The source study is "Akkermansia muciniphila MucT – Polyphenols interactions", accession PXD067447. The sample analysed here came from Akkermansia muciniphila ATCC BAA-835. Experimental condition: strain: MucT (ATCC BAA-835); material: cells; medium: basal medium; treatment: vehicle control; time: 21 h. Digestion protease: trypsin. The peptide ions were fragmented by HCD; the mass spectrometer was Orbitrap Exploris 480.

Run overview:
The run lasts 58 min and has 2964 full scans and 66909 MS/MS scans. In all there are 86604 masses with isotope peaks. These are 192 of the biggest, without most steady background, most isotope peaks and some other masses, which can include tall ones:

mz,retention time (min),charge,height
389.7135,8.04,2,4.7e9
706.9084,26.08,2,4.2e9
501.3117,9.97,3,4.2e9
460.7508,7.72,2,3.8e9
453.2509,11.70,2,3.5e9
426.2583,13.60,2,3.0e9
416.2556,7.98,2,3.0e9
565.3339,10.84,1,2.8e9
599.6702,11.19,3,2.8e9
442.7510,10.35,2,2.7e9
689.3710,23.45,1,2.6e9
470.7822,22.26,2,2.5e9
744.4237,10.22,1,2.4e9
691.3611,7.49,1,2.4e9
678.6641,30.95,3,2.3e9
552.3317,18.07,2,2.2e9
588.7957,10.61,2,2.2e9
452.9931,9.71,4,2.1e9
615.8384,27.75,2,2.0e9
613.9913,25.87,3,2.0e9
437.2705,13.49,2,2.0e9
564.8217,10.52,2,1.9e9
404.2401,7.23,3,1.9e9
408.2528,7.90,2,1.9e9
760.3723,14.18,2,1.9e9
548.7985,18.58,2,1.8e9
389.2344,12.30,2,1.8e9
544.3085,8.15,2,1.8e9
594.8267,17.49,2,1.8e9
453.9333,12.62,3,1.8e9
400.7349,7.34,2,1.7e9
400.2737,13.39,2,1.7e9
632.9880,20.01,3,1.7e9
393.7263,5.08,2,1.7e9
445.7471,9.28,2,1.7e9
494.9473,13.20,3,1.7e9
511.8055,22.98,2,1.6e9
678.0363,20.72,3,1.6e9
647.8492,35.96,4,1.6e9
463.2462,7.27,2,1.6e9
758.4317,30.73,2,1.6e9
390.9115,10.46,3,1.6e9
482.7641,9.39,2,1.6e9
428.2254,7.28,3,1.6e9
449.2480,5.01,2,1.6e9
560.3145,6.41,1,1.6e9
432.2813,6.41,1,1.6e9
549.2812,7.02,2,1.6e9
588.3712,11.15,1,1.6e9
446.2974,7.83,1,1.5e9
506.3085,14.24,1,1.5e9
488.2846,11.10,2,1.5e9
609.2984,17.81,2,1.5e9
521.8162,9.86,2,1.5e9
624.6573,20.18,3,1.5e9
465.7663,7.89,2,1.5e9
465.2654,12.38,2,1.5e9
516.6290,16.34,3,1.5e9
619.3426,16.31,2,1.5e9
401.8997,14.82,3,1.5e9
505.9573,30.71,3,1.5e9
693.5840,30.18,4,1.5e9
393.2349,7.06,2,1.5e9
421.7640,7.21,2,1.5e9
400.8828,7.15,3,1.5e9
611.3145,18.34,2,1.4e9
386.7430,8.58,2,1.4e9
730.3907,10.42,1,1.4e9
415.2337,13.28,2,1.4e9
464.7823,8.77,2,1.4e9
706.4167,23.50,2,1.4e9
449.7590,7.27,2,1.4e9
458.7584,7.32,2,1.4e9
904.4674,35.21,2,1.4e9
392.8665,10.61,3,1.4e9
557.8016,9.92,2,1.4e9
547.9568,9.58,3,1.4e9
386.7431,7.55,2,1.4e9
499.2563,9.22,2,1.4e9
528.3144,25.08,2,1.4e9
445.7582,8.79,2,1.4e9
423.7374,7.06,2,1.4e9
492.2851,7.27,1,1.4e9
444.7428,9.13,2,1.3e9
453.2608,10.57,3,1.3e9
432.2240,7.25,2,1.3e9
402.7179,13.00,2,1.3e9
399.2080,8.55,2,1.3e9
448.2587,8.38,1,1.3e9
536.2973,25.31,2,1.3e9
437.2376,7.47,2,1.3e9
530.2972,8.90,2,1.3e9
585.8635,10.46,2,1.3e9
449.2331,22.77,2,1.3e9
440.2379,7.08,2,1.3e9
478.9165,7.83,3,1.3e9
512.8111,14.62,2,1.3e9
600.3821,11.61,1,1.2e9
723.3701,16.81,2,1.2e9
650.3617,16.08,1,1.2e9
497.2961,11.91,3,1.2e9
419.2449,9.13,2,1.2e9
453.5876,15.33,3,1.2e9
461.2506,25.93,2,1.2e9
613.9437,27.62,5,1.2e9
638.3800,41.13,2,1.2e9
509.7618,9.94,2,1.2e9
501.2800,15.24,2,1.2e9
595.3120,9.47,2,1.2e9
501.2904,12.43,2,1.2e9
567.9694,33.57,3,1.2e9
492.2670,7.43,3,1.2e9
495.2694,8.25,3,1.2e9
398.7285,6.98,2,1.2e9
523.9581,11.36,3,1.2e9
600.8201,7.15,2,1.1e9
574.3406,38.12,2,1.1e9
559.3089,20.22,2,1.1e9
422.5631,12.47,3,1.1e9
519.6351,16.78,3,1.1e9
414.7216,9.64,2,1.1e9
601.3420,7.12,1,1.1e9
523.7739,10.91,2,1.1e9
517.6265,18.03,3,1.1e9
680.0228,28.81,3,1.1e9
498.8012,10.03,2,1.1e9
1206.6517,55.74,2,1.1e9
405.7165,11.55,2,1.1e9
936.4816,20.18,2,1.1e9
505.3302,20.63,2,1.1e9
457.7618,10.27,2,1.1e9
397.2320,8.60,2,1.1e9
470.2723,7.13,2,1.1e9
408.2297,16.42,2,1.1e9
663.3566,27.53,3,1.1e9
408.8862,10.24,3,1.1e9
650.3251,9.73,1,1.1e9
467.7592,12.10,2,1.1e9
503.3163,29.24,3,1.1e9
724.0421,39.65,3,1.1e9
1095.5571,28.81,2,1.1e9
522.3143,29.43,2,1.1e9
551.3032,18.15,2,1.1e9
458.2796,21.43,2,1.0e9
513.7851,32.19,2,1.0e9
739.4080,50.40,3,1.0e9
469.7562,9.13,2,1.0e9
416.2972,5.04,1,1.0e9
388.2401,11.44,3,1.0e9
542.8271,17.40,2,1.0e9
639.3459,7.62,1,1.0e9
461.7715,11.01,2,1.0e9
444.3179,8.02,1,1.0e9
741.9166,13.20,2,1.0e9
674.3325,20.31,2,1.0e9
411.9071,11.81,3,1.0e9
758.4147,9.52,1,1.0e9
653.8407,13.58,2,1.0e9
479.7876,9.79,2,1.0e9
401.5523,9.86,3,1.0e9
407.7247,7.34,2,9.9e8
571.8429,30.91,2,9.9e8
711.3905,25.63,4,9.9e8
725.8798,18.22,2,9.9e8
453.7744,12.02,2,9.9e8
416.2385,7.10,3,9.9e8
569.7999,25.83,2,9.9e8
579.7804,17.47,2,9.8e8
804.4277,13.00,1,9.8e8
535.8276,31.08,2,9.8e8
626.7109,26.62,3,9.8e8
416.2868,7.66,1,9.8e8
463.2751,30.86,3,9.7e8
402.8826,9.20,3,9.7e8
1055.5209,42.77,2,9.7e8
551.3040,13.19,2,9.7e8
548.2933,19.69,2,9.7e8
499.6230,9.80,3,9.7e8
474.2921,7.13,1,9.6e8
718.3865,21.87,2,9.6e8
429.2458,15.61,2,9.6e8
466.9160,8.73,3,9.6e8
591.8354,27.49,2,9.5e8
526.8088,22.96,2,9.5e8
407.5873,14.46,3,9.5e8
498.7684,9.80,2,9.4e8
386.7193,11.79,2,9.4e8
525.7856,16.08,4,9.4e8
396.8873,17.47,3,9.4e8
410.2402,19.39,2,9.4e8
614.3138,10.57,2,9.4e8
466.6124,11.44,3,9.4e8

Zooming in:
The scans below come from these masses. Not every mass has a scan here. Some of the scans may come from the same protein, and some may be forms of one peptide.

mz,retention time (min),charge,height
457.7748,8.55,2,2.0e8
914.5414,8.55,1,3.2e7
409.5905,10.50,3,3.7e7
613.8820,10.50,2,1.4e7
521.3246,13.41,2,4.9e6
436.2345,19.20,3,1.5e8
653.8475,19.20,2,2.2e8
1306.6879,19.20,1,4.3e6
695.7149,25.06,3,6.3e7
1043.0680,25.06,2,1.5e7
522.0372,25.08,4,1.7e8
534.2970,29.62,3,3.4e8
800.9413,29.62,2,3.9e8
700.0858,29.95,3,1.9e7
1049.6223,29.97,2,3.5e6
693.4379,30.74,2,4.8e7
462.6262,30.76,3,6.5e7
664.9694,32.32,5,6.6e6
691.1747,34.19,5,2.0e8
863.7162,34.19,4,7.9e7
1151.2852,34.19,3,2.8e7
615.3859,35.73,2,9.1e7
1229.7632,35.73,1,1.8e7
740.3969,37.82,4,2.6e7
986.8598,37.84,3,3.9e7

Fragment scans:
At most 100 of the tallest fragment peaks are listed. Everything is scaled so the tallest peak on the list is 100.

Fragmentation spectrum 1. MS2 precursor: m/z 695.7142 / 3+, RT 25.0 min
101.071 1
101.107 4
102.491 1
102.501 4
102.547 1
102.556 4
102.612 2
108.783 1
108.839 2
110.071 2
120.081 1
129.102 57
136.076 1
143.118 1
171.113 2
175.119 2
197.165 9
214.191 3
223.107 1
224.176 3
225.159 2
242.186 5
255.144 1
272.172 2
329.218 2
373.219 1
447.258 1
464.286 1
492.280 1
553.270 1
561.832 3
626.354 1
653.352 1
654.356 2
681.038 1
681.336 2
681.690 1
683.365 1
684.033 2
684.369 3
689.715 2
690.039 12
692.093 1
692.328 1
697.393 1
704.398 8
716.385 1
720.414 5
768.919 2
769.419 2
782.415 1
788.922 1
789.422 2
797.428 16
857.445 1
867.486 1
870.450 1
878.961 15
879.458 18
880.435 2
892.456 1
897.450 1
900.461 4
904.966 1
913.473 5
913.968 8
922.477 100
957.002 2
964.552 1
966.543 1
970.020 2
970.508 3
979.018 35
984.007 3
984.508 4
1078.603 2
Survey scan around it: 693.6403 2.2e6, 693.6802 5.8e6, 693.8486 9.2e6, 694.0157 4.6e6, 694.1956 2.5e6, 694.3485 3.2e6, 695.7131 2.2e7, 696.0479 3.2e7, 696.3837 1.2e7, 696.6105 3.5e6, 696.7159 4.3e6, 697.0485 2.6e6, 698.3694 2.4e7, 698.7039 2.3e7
Peaks accounted for: 175.119: y1; 272.172: y2; 373.219: y3; 720.414: y6; 867.486: y7; 966.543: y8; 561.832: y9++; 626.354: y10++; 704.398: y12++; 768.919: y13++; 797.428: y14++; 878.961: y15++; 922.477: y16++; 979.018: y17++; 242.186: b2; 329.218: b3; 492.280: b4; 683.365: b12++; 255.144: y2-NH3; 788.922: y14-NH3++; 870.450: y15-NH3++; 913.473: y16-H2O++; 913.968: y16-NH3++; 970.020: y17-H2O++; 970.508: y17-NH3++; 224.176: b2-H2O; 225.159: b2-NH3; 101.107: a1; 214.191: a2; 464.286: a4; 689.715: parent-H2O+++; 690.039: parent-NH3+++; 110.071: imm H; 120.081: imm F; 136.076: imm Y; 769.419: y13++ 13C; 789.422: y14-NH3++ 13C; 879.458: y15++ 13C
Interpretation: KISYGEGVERVFPLHTPR
Confidence in the match: 99%

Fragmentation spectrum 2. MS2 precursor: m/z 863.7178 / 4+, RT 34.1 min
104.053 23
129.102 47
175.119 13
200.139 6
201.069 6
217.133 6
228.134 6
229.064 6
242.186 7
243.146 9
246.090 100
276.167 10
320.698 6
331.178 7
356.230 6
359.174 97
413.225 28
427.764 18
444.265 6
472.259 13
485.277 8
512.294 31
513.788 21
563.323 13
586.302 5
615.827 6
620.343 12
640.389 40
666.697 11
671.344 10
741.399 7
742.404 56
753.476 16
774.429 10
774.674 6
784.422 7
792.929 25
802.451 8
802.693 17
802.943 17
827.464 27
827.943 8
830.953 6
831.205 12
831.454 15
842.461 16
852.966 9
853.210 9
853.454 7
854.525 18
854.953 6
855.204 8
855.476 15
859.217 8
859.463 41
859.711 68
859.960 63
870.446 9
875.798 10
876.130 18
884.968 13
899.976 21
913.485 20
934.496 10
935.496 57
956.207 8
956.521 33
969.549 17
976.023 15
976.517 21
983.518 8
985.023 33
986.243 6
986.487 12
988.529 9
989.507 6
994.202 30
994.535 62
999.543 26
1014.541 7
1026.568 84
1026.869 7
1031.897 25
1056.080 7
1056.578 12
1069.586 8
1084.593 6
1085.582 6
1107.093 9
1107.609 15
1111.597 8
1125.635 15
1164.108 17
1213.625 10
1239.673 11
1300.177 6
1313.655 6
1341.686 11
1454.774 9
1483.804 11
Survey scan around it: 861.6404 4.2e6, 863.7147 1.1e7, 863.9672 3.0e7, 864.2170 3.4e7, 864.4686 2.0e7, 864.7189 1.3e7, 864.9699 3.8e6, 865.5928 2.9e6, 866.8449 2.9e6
Peaks accounted for: 175.119: y1; 276.167: y2; 413.225: y3; 512.294: y4; 640.389: y5; 320.698: y5++; 753.476: y6; 854.525: y7; 427.764: y7++; 969.549: y8; 485.277: y8++; 1026.568: y9; 513.788: y9++; 1125.635: y10; 563.323: y10++; 1239.673: y11; 620.343: y11++; 1483.804: y13; 742.404: y13++; 792.929: y14++; 842.461: y15++; 899.976: y16++; 935.496: y17++; 999.543: y18++; 666.697: y18+++; 1056.080: y19++; 875.798: y23+++; 913.485: y24+++; 994.202: y26+++; 1031.897: y27+++; 1069.586: y28+++; 1107.609: y29+++; 830.953: y29++++; 246.090: b2; 359.174: b3; 472.259: b4; 586.302: b5; 956.521: b8; 1084.593: b9; 1213.625: b10; 1341.686: b11; 671.344: b11++; 1454.774: b12; 884.968: b15++; 934.496: b16++; 985.023: b17++; 1107.093: b19++; 1164.108: b20++; 784.422: y14-NH3++; 1111.597: y20-NH3++; 229.064: b2-NH3; 976.023: b17-H2O++; 976.517: b17-NH3++; 331.178: a3; 444.265: a4; 859.217: parent-H2O++++; 859.463: parent-NH3++++; 200.139: int(KA); 228.134: int(NI); 242.186: int(KI); 243.146: int(NK); 356.230: int(INK); 104.053: imm M; 831.205: y29++++ 13C; 831.454: y29++++ 13C2; 859.711: parent-NH3++++ 13C; 859.960: parent-NH3++++ 13C2; 876.130: y23+++ 13C; 994.535: y26+++ 13C; 1056.578: y19++ 13C
Interpretation: MNIINKIEQEQLKADVTPFNVGDTIKVHTR
Confidence in the match: 99%

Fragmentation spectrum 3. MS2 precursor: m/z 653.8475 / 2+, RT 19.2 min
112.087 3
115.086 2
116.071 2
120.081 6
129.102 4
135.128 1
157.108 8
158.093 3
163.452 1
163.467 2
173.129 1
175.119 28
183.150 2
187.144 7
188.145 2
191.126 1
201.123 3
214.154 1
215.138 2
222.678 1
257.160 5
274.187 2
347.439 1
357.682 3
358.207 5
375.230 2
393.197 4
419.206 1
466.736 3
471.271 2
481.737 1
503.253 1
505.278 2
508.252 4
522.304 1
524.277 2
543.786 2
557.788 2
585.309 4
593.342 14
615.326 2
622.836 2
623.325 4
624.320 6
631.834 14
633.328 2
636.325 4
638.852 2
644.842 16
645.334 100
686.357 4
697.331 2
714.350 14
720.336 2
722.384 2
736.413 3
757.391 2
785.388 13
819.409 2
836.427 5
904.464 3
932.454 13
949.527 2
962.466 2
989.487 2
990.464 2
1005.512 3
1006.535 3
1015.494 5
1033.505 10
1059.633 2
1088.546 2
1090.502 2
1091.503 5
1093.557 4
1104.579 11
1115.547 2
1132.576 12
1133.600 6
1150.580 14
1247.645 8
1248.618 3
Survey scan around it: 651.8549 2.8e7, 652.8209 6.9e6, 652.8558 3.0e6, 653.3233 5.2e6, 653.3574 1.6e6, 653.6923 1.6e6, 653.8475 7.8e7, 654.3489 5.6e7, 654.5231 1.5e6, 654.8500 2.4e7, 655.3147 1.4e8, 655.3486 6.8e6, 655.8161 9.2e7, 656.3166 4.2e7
Peaks accounted for: 175.119: y1; 274.187: y2; 375.230: y3; 522.304: y4; 593.342: y5; 722.384: y6; 836.427: y7; 949.527: y8; 1006.535: y9; 1093.557: y10; 1150.580: y11; 471.271: b5; 585.309: b6; 714.350: b7; 357.682: b7++; 785.388: b8; 393.197: b8++; 932.454: b9; 466.736: b9++; 1033.505: b10; 1132.576: b11; 157.108: y1-H2O; 158.093: y1-NH3; 257.160: y2-NH3; 358.207: y3-NH3; 505.278: y4-NH3; 819.409: y7-NH3; 989.487: y9-NH3; 697.331: b7-NH3; 1015.494: b10-H2O; 508.252: b10-H2O++; 1115.547: b11-NH3; 557.788: b11-H2O++; 686.357: a7; 757.391: a8; 904.464: a9; 1005.512: a10; 1104.579: a11; 644.842: parent-H2O++; 645.334: parent-NH3++; 173.129: int(TV-CO); 201.123: int(TV); 112.087: imm R-NH3; 120.081: imm F
Interpretation: RGSGINEAFTVR
Confidence in the match: 99%

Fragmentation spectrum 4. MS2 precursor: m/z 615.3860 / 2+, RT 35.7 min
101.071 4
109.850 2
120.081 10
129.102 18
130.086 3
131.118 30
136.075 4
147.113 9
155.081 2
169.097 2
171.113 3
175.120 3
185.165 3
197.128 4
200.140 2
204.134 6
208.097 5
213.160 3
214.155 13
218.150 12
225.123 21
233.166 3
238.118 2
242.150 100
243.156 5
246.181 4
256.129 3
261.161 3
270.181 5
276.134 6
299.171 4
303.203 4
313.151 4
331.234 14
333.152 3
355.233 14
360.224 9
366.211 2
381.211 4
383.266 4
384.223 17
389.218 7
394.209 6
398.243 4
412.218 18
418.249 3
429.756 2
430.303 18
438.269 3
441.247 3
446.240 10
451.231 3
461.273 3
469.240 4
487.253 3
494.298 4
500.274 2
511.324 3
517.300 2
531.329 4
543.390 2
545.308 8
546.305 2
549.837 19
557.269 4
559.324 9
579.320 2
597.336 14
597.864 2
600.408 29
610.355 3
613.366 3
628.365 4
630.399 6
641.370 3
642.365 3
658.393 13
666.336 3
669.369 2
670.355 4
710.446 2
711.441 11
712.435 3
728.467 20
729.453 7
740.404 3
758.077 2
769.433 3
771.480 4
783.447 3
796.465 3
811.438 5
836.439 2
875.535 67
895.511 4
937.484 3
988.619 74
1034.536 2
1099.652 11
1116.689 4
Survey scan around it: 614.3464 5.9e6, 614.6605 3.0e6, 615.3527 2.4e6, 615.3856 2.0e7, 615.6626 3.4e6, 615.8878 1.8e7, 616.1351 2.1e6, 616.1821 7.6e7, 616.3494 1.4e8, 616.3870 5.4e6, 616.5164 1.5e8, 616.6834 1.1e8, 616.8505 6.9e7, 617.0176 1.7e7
Peaks accounted for: 147.113: y1; 218.150: y2; 331.234: y3; 430.303: y4; 543.390: y5; 600.408: y6; 728.467: y7; 875.535: y8; 438.269: y8++; 988.619: y9; 242.150: b2; 355.233: b3; 129.102: y1-H2O; 130.086: y1-NH3; 200.140: y2-H2O; 711.441: y7-NH3; 429.756: y8-NH3++; 1099.652: y10-NH3; 225.123: b2-NH3; 669.369: b6-H2O; 670.355: b6-NH3; 783.447: b7-NH3; 214.155: a2; 171.113: int(GI); 185.165: int(IV-CO); 213.160: int(IV); 233.166: int(IF-CO); 261.161: int(IF); 270.181: int(GIV); 276.134: int(FQ); 299.171: int(QGI); 383.266: int(GIVI); 389.218: int(QIF); 398.243: int(QGIV); 446.240: int(IFQG); 101.071: imm Q; 120.081: imm F
Interpretation: IQIFQGIVIAK
Confidence in the match: 99%

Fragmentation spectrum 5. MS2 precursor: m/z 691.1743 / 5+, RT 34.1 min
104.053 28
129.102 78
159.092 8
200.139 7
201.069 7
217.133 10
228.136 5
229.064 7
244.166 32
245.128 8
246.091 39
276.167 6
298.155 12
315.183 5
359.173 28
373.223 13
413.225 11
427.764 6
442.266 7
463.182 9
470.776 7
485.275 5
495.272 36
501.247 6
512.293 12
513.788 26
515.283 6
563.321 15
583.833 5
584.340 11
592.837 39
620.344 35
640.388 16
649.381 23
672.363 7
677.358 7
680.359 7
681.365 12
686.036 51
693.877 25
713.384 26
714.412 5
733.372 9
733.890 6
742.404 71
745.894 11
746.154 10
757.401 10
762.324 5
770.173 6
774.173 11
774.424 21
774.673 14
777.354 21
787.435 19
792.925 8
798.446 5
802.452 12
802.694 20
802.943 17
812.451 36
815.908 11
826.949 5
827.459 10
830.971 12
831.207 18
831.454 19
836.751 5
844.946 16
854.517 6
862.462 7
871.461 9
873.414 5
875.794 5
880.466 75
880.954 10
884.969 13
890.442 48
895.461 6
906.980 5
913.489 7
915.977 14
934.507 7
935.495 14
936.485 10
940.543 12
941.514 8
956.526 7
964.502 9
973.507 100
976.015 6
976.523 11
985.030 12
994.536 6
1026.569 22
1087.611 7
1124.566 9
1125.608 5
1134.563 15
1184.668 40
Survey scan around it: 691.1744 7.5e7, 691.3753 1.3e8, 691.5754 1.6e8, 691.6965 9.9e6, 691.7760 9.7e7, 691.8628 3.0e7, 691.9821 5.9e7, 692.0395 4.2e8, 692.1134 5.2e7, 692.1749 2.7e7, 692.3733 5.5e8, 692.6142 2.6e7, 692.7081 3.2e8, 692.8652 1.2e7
The same neutral mass as scan 2, at another charge and at about the same time. Recurring here: scan 2's y9++, y10++, y11++, y13++, y14++, y17++, y23+++ and y24+++.
Peaks accounted for: 276.167: y2; 413.225: y3; 512.293: y4; 640.388: y5; 854.517: y7; 427.764: y7++; 485.275: y8++; 1026.569: y9; 513.788: y9++; 563.321: y10++; 620.344: y11++; 693.877: y12++; 742.404: y13++; 495.272: y13+++; 792.925: y14++; 935.495: y17++; 875.794: y23+++; 913.489: y24+++; 246.091: b2; 359.173: b3; 956.526: b8; 827.459: b14++; 884.969: b15++; 934.507: b16++; 985.030: b17++; 733.890: y13-NH3++; 229.064: b2-NH3; 976.015: b17-H2O++; 976.523: b17-NH3++; 104.053: imm M
Interpretation: MNIINKIEQEQLKADVTPFNVGDTIKVHTR
Confidence in the match: 99%
Likely also present: KWADFEIPFKVEAAPTPK, 3+, precursor 692.04. Ions: 244.166: y2; 315.183: b2; 442.266: y4; 501.247: b4; 584.340: y6; 713.384: y7; 777.354: b6; 812.451: y8; 890.442: b7; 940.543: y9; 1087.611: y10; 1134.563: b9; 1184.668: y11

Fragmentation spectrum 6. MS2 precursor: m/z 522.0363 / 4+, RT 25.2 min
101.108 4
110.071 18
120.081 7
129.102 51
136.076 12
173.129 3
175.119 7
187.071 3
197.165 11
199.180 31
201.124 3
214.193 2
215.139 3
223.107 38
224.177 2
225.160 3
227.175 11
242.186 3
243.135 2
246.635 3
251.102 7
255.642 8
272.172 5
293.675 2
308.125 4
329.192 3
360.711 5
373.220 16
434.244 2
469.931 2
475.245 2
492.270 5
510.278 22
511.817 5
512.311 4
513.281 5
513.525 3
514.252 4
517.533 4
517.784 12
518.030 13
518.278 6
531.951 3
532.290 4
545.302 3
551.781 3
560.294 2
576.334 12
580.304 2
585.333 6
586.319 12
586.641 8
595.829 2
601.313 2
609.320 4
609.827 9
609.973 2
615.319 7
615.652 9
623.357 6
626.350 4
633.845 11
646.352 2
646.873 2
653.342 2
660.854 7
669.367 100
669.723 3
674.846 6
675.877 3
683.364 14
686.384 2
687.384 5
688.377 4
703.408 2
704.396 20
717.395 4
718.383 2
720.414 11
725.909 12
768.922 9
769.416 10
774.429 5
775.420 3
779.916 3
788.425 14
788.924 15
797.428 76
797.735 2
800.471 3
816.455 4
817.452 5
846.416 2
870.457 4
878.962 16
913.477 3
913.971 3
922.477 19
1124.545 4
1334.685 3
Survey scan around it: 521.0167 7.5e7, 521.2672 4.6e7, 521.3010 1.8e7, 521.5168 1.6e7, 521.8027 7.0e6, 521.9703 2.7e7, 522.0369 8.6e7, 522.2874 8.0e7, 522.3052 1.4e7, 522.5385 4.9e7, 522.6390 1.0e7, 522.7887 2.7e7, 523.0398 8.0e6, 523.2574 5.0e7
Same neutral mass as scan 1, in a different charge state and at about the same time. Recurring here: that scan's y3, y6, y10++, y12++, y13++, y14++, y15++ and y16++.
Peaks accounted for: 175.119: y1; 272.172: y2; 373.220: y3; 510.278: y4; 255.642: y4++; 623.357: y5; 720.414: y6; 360.711: y6++; 434.244: y7++; 626.350: y10++; 675.877: y11++; 704.396: y12++; 469.931: y12+++; 768.922: y13++; 797.428: y14++; 531.951: y14+++; 878.962: y15++; 922.477: y16++; 615.319: y16+++; 242.186: b2; 560.294: b10++; 609.827: b11++; 683.364: b12++; 788.425: b14++; 492.270: y4-H2O; 246.635: y4-H2O++; 788.924: y14-NH3++; 870.457: y15-NH3++; 913.477: y16-H2O++; 913.971: y16-NH3++; 224.177: b2-H2O; 225.160: b2-NH3; 551.781: b10-NH3++; 601.313: b11-NH3++; 674.846: b12-NH3++; 779.916: b14-NH3++; 101.108: a1; 214.193: a2; 517.533: parent-H2O++++; 517.784: parent-NH3++++; 173.129: int(IS-CO); 187.071: int(GE); 201.124: int(IS); 223.107: int(SY-CO); 251.102: int(SY); 308.125: int(SYG); 532.290: int(ERVF); 110.071: imm H; 120.081: imm F; 136.076: imm Y; 518.030: parent-NH3++++ 13C; 518.278: parent-NH3++++ 13C2; 615.652: y16+++ 13C
Interpretation: KISYGEGVERVFPLHTPR
Confidence in the match: 99%

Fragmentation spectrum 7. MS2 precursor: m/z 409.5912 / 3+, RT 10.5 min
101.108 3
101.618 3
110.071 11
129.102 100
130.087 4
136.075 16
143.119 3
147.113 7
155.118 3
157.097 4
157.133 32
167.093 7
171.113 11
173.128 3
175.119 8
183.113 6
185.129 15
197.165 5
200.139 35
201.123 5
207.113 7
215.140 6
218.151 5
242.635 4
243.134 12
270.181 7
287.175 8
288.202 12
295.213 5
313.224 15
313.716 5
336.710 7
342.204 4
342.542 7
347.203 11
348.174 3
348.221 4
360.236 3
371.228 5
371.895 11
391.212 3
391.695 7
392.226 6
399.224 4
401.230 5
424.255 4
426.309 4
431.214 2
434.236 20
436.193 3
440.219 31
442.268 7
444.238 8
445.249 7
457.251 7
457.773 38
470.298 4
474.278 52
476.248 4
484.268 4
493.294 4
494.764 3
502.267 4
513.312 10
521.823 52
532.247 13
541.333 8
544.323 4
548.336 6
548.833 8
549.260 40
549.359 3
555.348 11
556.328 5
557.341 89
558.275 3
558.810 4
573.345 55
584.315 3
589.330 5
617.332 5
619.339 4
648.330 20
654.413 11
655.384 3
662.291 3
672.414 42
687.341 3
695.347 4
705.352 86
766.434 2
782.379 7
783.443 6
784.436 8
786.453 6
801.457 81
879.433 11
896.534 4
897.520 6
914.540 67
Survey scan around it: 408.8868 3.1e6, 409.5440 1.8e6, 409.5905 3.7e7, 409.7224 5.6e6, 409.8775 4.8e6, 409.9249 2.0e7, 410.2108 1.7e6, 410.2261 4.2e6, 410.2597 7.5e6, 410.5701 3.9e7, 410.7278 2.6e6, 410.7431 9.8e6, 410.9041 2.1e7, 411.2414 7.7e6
Peaks accounted for: 147.113: y1; 360.236: y3; 474.278: y4; 573.345: y5; 287.175: y5++; 672.414: y6; 336.710: y6++; 801.457: y7; 401.230: y7++; 914.540: y8; 457.773: y8++; 521.823: y9++; 557.341: y10++; 371.895: y10+++; 185.129: b2; 313.224: b3; 426.309: b4; 555.348: b5; 654.413: b6; 129.102: y1-H2O; 130.087: y1-NH3; 457.251: y4-NH3; 655.384: y6-NH3; 783.443: y7-H2O; 784.436: y7-NH3; 392.226: y7-H2O++; 896.534: y8-H2O; 897.520: y8-NH3; 513.312: y9-NH3++; 548.336: y10-H2O++; 548.833: y10-NH3++; 295.213: b3-H2O; 157.133: a2; 200.139: int(AK); 215.140: int(IE-CO); 243.134: int(IE); 342.204: int(IEV); 371.228: int(KIE); 442.268: int(AKIE); 470.298: int(KIEV); 101.108: imm K
Interpretation: IAKIEVVNRGK
Confidence in the match: 99%
Likely also present: IGVDSATR, 2+, precursor 409.72. Ions: 171.113: b2; 175.119: y1; 270.181: b3; 347.203: y3; 434.236: y4; 549.260: y5; 648.330: y6; 705.352: y7

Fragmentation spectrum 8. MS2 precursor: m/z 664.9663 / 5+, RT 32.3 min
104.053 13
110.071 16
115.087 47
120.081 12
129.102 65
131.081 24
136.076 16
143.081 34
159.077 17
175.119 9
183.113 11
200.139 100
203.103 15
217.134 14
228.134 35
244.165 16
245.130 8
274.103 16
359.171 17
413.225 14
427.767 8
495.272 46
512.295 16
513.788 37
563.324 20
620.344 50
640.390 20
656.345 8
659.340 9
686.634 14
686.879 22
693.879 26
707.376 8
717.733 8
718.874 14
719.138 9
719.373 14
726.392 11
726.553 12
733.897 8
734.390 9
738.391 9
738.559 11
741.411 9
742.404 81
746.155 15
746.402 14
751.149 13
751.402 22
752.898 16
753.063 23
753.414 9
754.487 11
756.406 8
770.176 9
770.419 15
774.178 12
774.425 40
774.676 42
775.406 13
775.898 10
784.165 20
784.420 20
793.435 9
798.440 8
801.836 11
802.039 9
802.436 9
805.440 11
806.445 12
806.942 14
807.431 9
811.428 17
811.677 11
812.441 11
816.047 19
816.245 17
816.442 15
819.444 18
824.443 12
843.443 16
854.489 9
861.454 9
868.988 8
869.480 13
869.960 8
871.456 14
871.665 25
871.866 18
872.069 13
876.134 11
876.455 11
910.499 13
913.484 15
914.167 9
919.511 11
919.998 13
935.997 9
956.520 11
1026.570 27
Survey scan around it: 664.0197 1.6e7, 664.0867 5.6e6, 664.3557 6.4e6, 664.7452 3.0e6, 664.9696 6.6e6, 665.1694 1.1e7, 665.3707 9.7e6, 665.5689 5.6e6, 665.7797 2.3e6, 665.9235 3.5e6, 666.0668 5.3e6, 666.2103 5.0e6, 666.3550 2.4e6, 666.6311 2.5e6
Against scan 5, this peptide measures about 131.04 Da lighter. The peaks in common include scan 5's y9, y9++, y10++, y11++, y12++, y13++, y13+++ and y24+++. Moved by the same mass, divided by the ion's charge: that scan's b3 to 228.134 (b2 here), b15++ to 819.444 (b14++ here), b16++ to 868.988 (b15++ here), b17++ to 919.511 (b16++ here).
Peaks accounted for: 175.119: y1; 413.225: y3; 512.295: y4; 640.390: y5; 427.767: y7++; 1026.570: y9; 513.788: y9++; 563.324: y10++; 620.344: y11++; 693.879: y12++; 742.404: y13++; 495.272: y13+++; 913.484: y24+++; 228.134: b2; 819.444: b14++; 868.988: b15++; 919.511: b16++; 733.897: y13-NH3++; 784.420: y14-NH3++; 753.414: b13-NH3++; 910.499: b16-H2O++; 200.139: a2; 274.103: int(GDT); 359.171: int(PFN); 110.071: imm H; 120.081: imm F
Interpretation: NIINKIEQEQLKADVTPFNVGDTIKVHTR
Confidence in the match: 99%

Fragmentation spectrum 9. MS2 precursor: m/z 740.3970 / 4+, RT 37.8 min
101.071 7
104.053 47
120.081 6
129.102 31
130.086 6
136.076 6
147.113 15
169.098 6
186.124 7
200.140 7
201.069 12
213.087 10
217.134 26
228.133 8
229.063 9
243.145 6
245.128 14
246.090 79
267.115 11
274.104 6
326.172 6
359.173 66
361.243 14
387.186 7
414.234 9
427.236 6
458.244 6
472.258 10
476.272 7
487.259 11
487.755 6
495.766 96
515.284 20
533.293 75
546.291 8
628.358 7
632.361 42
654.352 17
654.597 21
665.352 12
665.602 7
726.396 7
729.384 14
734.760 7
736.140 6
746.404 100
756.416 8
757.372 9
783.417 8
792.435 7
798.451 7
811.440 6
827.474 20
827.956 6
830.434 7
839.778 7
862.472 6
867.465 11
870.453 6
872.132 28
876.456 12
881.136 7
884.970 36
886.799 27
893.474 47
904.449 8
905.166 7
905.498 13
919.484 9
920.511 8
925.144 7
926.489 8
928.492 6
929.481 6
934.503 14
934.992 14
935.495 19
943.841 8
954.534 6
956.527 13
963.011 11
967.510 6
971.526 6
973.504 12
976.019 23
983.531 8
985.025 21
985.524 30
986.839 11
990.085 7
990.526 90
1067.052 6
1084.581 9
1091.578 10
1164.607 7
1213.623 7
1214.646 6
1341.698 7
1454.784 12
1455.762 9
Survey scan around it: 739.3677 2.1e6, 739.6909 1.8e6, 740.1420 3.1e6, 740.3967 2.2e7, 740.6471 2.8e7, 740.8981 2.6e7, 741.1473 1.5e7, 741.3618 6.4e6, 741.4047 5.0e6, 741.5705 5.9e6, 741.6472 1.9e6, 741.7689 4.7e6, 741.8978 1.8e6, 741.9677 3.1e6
Compared with scan 5, this peptide measures about 493.28 Da lighter. The peaks in common include that scan's b2, b3, b8, b15++, b16++ and b17++. Moved by the same mass, divided by the ion's charge: that scan's y5 to 147.113 (y1 here), y7 to 361.243 (y3 here), y9 to 533.293 (y5 here), y13++ to 495.766 (y9++ here), y14++ to 546.291 (y10++ here).
Peaks accounted for: 147.113: y1; 361.243: y3; 476.272: y4; 533.293: y5; 632.361: y6; 746.404: y7; 893.474: y8; 990.526: y9; 495.766: y9++; 1091.578: y10; 546.291: y10++; 867.465: y23+++; 905.166: y24+++; 246.090: b2; 359.173: b3; 472.258: b4; 827.474: b7; 956.527: b8; 1084.581: b9; 1213.623: b10; 1341.698: b11; 1454.784: b12; 884.970: b15++; 934.503: b16++; 985.025: b17++; 129.102: y1-H2O; 130.086: y1-NH3; 515.284: y5-H2O; 729.384: y7-NH3; 876.456: y8-NH3; 973.504: y9-NH3; 487.259: y9-NH3++; 929.481: y17-NH3++; 229.063: b2-NH3; 783.417: b13-NH3++; 976.019: b17-H2O++; 736.140: parent-NH3++++; 200.140: int(KA); 217.134: int(PF-CO); 228.133: int(NI); 243.145: int(NK); 245.128: int(PF); 274.104: int(GDT); 387.186: int(ADVT); 414.234: int(KADV); 101.071: imm Q; 104.053: imm M; 120.081: imm F; 905.498: y24+++ 13C; 985.524: b17++ 13C
Interpretation: MNIINKIEQEQLKADVTPFNVGDTIK
Confidence in the match: 99%

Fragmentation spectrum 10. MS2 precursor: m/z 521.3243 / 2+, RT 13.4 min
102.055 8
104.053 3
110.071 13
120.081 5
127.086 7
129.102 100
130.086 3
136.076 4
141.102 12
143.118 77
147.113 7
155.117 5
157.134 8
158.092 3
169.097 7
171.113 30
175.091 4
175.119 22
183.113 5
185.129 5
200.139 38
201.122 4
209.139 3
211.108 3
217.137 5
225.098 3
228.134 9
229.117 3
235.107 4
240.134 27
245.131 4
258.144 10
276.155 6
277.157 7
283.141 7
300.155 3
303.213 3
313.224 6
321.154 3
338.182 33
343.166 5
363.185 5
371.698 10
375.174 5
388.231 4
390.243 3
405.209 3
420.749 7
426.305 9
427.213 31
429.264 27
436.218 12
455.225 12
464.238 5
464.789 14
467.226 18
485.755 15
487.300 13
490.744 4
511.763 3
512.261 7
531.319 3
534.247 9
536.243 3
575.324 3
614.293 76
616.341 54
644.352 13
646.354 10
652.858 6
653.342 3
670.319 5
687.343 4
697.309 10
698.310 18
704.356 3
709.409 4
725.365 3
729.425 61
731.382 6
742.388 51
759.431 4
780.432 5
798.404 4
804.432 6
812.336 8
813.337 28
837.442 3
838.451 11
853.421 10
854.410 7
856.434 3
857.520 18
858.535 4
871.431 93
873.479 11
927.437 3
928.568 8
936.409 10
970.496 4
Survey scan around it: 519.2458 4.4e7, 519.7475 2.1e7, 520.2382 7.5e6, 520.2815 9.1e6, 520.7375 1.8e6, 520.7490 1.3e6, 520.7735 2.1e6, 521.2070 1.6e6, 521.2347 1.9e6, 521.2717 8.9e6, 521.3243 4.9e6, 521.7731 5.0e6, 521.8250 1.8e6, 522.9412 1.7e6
Relative to scan 7, this peptide measures about 185.12 Da lighter. The peaks in common include scan 7's b2, b3 and b4. Moved by the same mass: that scan's y3 to 175.119 (y1 here), y5 to 388.231 (y3 here), y6 to 487.300 (y4 here), y7 to 616.341 (y5 here), y8 to 729.425 (y6 here).
Peaks accounted for: 175.119: y1; 388.231: y3; 487.300: y4; 616.341: y5; 729.425: y6; 857.520: y7; 429.264: y7++; 185.129: b2; 313.224: b3; 426.305: b4; 158.092: y1-NH3; 420.749: y7-NH3++; 157.134: a2; 102.055: imm E
Interpretation: IAKIEVVNR
Confidence in the match: 99%
Likely also present: AVEKFEYR, 2+, precursor 521.27. Ions: 171.113: b2; 300.155: b3; 338.182: y2; 467.226: y3; 614.293: y4; 742.388: y5; 871.431: y6; 970.496: y7

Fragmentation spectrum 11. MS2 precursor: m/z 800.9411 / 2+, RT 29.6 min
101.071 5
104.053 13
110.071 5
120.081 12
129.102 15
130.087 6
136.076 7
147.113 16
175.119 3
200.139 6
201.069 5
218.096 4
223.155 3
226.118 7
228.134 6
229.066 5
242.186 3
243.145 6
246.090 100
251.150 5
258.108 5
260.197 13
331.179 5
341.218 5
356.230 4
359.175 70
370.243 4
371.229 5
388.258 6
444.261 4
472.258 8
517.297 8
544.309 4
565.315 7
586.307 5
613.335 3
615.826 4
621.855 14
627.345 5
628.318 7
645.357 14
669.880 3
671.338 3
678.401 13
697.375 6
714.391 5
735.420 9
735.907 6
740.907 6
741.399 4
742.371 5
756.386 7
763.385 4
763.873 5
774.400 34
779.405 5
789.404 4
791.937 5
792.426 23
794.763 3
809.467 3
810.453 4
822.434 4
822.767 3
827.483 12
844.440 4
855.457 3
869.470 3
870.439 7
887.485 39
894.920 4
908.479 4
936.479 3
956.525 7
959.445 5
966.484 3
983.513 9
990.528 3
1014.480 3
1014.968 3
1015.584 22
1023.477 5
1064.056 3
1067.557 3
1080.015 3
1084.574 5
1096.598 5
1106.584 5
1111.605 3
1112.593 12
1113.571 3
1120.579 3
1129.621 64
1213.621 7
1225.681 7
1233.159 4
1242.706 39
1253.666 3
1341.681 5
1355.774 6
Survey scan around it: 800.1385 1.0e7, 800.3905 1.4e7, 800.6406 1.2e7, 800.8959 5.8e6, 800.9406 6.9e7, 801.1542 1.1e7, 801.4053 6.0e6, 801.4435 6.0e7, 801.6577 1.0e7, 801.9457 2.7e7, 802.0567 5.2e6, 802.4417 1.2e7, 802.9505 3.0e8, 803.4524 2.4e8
Against scan 9, this peptide measures about 1357.69 Da lighter. The peaks in common include that scan's b3, b4, b7, b8, b9, b10, b11 and y1.
Peaks accounted for: 147.113: y1; 260.197: y2; 388.258: y3; 517.297: y4; 645.357: y5; 774.400: y6; 887.485: y7; 1015.584: y8; 1129.621: y9; 565.315: y9++; 1242.706: y10; 621.855: y10++; 1355.774: y11; 678.401: y11++; 735.420: y12++; 246.090: b2; 359.175: b3; 472.258: b4; 586.307: b5; 714.391: b6; 827.483: b7; 956.525: b8; 1084.574: b9; 1213.621: b10; 1341.681: b11; 671.338: b11++; 129.102: y1-H2O; 130.087: y1-NH3; 242.186: y2-H2O; 370.243: y3-H2O; 371.229: y3-NH3; 627.345: y5-H2O; 756.386: y6-H2O; 869.470: y7-H2O; 1111.605: y9-H2O; 1112.593: y9-NH3; 1225.681: y10-NH3; 613.335: y10-NH3++; 669.880: y11-NH3++; 229.066: b2-NH3; 697.375: b6-NH3; 809.467: b7-H2O; 810.453: b7-NH3; 1067.557: b9-NH3; 218.096: a2; 331.179: a3; 444.261: a4; 791.937: parent-H2O++; 792.426: parent-NH3++; 200.139: int(NI-CO); 228.134: int(NI); 243.145: int(NK); 258.108: int(EQ); 341.218: int(NII); 356.230: int(INK); 101.071: imm Q; 104.053: imm M
Interpretation: MNIINKIEQEQLK
Confidence in the match: 99%

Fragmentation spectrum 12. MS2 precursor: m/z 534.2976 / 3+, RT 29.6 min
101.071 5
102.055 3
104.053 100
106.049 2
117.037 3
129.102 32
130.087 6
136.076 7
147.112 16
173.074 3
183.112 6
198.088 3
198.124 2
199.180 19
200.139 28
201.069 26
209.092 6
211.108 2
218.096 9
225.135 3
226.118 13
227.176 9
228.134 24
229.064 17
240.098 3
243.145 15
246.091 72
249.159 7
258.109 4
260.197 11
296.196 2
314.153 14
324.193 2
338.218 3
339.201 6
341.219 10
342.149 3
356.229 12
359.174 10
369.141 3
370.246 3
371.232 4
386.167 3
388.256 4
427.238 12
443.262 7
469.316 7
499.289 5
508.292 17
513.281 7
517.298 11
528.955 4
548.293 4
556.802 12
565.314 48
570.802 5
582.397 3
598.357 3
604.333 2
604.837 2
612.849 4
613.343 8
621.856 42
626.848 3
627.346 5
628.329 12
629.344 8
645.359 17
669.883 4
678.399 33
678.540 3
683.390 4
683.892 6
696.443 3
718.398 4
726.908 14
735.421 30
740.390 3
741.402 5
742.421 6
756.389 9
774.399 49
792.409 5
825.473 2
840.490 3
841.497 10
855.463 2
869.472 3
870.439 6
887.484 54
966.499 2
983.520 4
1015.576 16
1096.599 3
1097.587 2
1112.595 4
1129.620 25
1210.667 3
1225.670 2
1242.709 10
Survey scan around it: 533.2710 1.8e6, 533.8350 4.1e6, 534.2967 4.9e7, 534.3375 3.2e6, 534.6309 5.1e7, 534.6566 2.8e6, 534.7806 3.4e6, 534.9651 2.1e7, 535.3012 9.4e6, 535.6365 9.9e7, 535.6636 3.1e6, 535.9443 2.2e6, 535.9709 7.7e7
The same neutral mass as scan 11, at another charge and at about the same time. Recurring here: that scan's y7, y8, y9, y9++, y10, y10++, y11++ and y12++.
Peaks accounted for: 147.112: y1; 260.197: y2; 388.256: y3; 517.298: y4; 645.359: y5; 774.399: y6; 887.484: y7; 1015.576: y8; 508.292: y8++; 1129.620: y9; 565.314: y9++; 1242.709: y10; 621.856: y10++; 678.399: y11++; 735.421: y12++; 246.091: b2; 359.174: b3; 129.102: y1-H2O; 130.087: y1-NH3; 370.246: y3-H2O; 371.232: y3-NH3; 499.289: y4-H2O; 627.346: y5-H2O; 628.329: y5-NH3; 756.389: y6-H2O; 869.472: y7-H2O; 1112.595: y9-NH3; 556.802: y9-NH3++; 1225.670: y10-NH3; 612.849: y10-H2O++; 613.343: y10-NH3++; 669.883: y11-NH3++; 726.908: y12-NH3++; 229.064: b2-NH3; 342.149: b3-NH3; 218.096: a2; 199.180: int(II-CO); 200.139: int(NI-CO); 227.176: int(II); 228.134: int(NI); 240.098: int(EQ-H2O); 243.145: int(NK); 258.109: int(EQ); 341.219: int(NII); 356.229: int(INK); 386.167: int(QEQ); 469.316: int(IINK); 101.071: imm Q; 102.055: imm E; 104.053: imm M
Interpretation: MNIINKIEQEQLK
Confidence in the match: 99%

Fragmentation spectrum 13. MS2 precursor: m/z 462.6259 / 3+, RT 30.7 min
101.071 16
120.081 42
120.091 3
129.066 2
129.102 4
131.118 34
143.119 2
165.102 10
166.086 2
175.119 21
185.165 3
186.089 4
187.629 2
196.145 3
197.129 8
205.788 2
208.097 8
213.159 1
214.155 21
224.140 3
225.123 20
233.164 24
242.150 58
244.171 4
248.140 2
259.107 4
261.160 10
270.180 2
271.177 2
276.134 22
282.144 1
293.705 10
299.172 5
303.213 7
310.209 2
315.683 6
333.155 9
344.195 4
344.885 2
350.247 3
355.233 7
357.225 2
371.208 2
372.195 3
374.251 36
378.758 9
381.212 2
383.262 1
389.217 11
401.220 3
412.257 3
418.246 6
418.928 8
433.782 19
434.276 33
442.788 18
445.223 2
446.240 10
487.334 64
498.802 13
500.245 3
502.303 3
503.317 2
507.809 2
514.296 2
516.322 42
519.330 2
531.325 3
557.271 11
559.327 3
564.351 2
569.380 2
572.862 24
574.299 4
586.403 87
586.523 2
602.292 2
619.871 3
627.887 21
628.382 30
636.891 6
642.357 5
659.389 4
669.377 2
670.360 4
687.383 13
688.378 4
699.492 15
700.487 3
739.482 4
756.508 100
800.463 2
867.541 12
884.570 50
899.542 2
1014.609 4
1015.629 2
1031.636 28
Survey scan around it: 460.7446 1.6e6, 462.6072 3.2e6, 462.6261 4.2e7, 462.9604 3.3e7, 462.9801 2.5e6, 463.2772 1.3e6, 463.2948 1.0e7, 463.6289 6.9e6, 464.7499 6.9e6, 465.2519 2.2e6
Compared with scan 4, the neutral mass is about 156.10 Da heavier. Shared peaks include that scan's b2 and b3. Moved by the same mass: that scan's y1 to 303.213 (y2 here), y2 to 374.251 (y3 here), y3 to 487.334 (y4 here), y4 to 586.403 (y5 here), y5 to 699.492 (y6 here).
Peaks accounted for: 175.119: y1; 303.213: y2; 374.251: y3; 187.629: y3++; 487.334: y4; 244.171: y4++; 586.403: y5; 293.705: y5++; 699.492: y6; 350.247: y6++; 756.508: y7; 378.758: y7++; 884.570: y8; 442.788: y8++; 1031.636: y9; 516.322: y9++; 572.862: y10++; 636.891: y11++; 242.150: b2; 355.233: b3; 502.303: b4; 687.383: b6; 800.463: b7; 899.542: b8; 357.225: y3-NH3; 569.380: y5-NH3; 739.482: y7-NH3; 867.541: y8-NH3; 434.276: y8-NH3++; 1014.609: y9-NH3; 507.809: y9-NH3++; 564.351: y10-NH3++; 628.382: y11-NH3++; 224.140: b2-H2O; 225.123: b2-NH3; 669.377: b6-H2O; 670.360: b6-NH3; 214.155: a2; 659.389: a6; 185.165: int(IV-CO); 186.089: int(QG); 213.159: int(IV); 233.164: int(IF-CO); 248.140: int(FQ-CO); 261.160: int(IF); 270.180: int(GIV); 276.134: int(FQ); 299.172: int(QGI); 333.155: int(FQG); 383.262: int(GIVI); 389.217: int(QIF); 446.240: int(IFQG); 101.071: imm Q; 120.081: imm F
Interpretation: IQIFQGIVIAKR
Confidence in the match: 99%

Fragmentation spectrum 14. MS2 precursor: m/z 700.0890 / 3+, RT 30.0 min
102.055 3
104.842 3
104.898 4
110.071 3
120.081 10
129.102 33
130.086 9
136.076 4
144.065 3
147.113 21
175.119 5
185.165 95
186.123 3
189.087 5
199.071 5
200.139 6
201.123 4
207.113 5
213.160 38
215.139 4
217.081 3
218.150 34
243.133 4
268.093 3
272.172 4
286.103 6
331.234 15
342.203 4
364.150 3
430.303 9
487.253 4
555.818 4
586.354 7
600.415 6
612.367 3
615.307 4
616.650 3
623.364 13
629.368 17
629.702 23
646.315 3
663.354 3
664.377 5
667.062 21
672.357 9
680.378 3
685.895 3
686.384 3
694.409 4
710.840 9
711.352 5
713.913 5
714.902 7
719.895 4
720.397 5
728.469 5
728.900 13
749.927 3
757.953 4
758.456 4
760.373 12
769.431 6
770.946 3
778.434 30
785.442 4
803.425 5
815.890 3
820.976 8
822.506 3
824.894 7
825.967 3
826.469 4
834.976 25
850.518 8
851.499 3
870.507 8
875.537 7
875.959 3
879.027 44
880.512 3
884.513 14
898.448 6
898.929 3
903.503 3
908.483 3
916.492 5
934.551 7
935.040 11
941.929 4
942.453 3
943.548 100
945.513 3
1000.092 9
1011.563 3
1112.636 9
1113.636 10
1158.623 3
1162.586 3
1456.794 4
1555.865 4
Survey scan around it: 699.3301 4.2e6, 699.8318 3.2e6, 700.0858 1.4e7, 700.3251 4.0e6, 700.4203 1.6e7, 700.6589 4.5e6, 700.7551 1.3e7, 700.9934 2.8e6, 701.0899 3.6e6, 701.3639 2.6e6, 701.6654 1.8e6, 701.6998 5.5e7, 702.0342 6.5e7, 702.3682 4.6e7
Relative to scan 4, the neutral mass is about 868.49 Da heavier. The peaks in common include scan 4's y1, y2, y3, y4, y6, y7 and y8.
Peaks accounted for: 147.113: y1; 218.150: y2; 331.234: y3; 430.303: y4; 600.415: y6; 728.469: y7; 875.537: y8; 757.953: y13++; 850.518: y15++; 879.027: y16++; 586.354: y16+++; 943.548: y17++; 629.368: y17+++; 1000.092: y18++; 667.062: y18+++; 213.160: b2; 342.203: b3; 555.818: b10++; 612.367: b11++; 685.895: b12++; 749.927: b13++; 1555.865: b14; 778.434: b14++; 834.976: b15++; 884.513: b16++; 129.102: y1-H2O; 130.086: y1-NH3; 200.139: y2-H2O; 201.123: y2-NH3; 870.507: y16-NH3++; 934.551: y17-H2O++; 935.040: y17-NH3++; 769.431: b14-H2O++; 825.967: b15-H2O++; 826.469: b15-NH3++; 185.165: a2; 694.409: parent-NH3+++; 186.123: int(GK); 215.139: int(IE-CO); 243.133: int(IE); 102.055: imm E; 120.081: imm F; 629.702: y17+++ 13C; 758.456: y13++ 13C
Interpretation: VIEGGKERIQIFQGIVIAK
Confidence in the match: 90%

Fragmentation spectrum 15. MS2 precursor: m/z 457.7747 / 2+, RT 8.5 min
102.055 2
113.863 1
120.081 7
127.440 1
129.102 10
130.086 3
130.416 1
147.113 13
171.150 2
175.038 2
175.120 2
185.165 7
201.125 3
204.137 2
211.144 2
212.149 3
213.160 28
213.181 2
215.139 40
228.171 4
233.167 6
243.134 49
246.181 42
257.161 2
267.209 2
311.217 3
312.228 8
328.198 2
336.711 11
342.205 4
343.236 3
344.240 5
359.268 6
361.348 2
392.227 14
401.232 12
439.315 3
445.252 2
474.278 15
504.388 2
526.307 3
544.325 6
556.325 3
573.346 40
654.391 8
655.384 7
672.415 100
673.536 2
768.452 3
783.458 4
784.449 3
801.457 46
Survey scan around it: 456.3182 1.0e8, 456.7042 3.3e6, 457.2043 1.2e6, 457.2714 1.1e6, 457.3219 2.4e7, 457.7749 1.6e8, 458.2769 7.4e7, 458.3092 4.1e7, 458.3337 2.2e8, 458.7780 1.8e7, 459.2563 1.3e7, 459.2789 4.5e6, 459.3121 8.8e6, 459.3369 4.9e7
Against scan 7, this peptide measures about 312.22 Da lighter. The peaks in common include scan 7's y1, y4, y5, y6, y6++, y7 and y7++. Moved by the same mass: scan 7's b5 to 243.134 (b2 here), b6 to 342.205 (b3 here).
Peaks accounted for: 147.113: y1; 204.137: y2; 474.278: y4; 573.346: y5; 672.415: y6; 336.711: y6++; 801.457: y7; 401.232: y7++; 243.134: b2; 342.205: b3; 129.102: y1-H2O; 130.086: y1-NH3; 556.325: y5-NH3; 655.384: y6-NH3; 328.198: y6-NH3++; 392.227: y7-H2O++; 215.139: a2; 102.055: imm E
Interpretation: IEVVNRGK
Confidence in the match: 99%

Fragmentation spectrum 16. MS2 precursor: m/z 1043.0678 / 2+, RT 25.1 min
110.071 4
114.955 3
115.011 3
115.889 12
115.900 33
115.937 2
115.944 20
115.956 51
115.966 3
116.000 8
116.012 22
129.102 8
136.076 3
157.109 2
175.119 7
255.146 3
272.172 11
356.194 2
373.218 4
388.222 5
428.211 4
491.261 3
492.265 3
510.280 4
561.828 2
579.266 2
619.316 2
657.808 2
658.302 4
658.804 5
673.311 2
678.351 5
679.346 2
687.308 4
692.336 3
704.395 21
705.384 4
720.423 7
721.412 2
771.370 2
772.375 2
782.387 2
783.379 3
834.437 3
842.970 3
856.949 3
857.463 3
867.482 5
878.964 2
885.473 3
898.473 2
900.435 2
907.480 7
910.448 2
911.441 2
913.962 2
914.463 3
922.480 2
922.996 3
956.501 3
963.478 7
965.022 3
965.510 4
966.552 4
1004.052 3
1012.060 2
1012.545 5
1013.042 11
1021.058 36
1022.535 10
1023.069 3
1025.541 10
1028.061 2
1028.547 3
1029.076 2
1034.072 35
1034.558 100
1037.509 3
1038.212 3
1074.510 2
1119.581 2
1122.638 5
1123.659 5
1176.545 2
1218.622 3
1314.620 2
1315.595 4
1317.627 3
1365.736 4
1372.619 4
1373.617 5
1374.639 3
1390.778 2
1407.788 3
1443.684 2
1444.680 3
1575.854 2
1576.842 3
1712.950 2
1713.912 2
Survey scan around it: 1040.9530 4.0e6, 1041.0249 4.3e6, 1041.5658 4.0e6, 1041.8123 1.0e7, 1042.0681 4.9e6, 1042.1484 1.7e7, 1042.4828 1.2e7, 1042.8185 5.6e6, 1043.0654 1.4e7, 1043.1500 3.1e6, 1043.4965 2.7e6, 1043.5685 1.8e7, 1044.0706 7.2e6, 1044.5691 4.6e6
Same neutral mass as scan 1, in a different charge state and at about the same time. Shared peaks include scan 1's y3, y6, y7, y8, y9++, y12++, y15++ and y16++.
Peaks accounted for: 175.119: y1; 272.172: y2; 373.218: y3; 510.280: y4; 720.423: y6; 867.482: y7; 966.552: y8; 1122.638: y9; 561.828: y9++; 1407.788: y12; 704.395: y12++; 878.964: y15++; 922.480: y16++; 678.351: b6; 834.437: b8; 963.478: b9; 1119.581: b10; 1365.736: b12; 1575.854: b14; 856.949: b15++; 907.480: b16++; 157.109: y1-H2O; 255.146: y2-NH3; 356.194: y3-NH3; 492.265: y4-H2O; 1390.778: y12-NH3; 1576.842: y14-NH3; 913.962: y16-NH3++; 898.473: b16-H2O++; 1034.072: parent-H2O++; 1034.558: parent-NH3++; 110.071: imm H; 136.076: imm Y; 914.463: y16-NH3++ 13C
Interpretation: KISYGEGVERVFPLHTPR
Confidence in the match: 99%

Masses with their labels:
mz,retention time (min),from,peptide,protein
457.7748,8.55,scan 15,IEVVNRGK,rplS
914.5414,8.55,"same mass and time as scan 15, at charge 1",IEVVNRGK,rplS
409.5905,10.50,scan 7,IAKIEVVNRGK,rplS
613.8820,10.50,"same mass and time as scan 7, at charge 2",IAKIEVVNRGK,rplS
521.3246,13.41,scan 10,IAKIEVVNR,rplS
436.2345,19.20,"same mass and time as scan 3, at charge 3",RGSGINEAFTVR,rplS
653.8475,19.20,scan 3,RGSGINEAFTVR,rplS
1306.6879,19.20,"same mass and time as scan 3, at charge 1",RGSGINEAFTVR,rplS
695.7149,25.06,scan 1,KISYGEGVERVFPLHTPR,rplS
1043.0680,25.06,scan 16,KISYGEGVERVFPLHTPR,rplS
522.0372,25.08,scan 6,KISYGEGVERVFPLHTPR,rplS
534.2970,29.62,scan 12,MNIINKIEQEQLK,rplS
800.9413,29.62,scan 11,MNIINKIEQEQLK,rplS
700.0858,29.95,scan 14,VIEGGKERIQIFQGIVIAK,rplS
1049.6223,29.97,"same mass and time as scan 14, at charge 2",VIEGGKERIQIFQGIVIAK,rplS
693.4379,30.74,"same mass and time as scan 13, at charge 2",IQIFQGIVIAKR,rplS
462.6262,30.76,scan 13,IQIFQGIVIAKR,rplS
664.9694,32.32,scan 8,NIINKIEQEQLKADVTPFNVGDTIKVHTR,rplS
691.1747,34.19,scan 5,MNIINKIEQEQLKADVTPFNVGDTIKVHTR,rplS
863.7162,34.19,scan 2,MNIINKIEQEQLKADVTPFNVGDTIKVHTR,rplS
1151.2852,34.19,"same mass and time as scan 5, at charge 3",MNIINKIEQEQLKADVTPFNVGDTIKVHTR,rplS
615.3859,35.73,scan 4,IQIFQGIVIAK,rplS
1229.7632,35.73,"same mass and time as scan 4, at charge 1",IQIFQGIVIAK,rplS
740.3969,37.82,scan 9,MNIINKIEQEQLKADVTPFNVGDTIK,rplS
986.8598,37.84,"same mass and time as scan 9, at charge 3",MNIINKIEQEQLKADVTPFNVGDTIK,rplS

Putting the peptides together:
- Scans 1, 2, 3, 4, 5, 6, 7, 8, 9, 10, 11, 12, 13, 14, 15 and 16: 12 peptides of Large ribosomal subunit protein bL19 (rplS, B2UM93). These scans cover residues 1-90 of its 115 residues.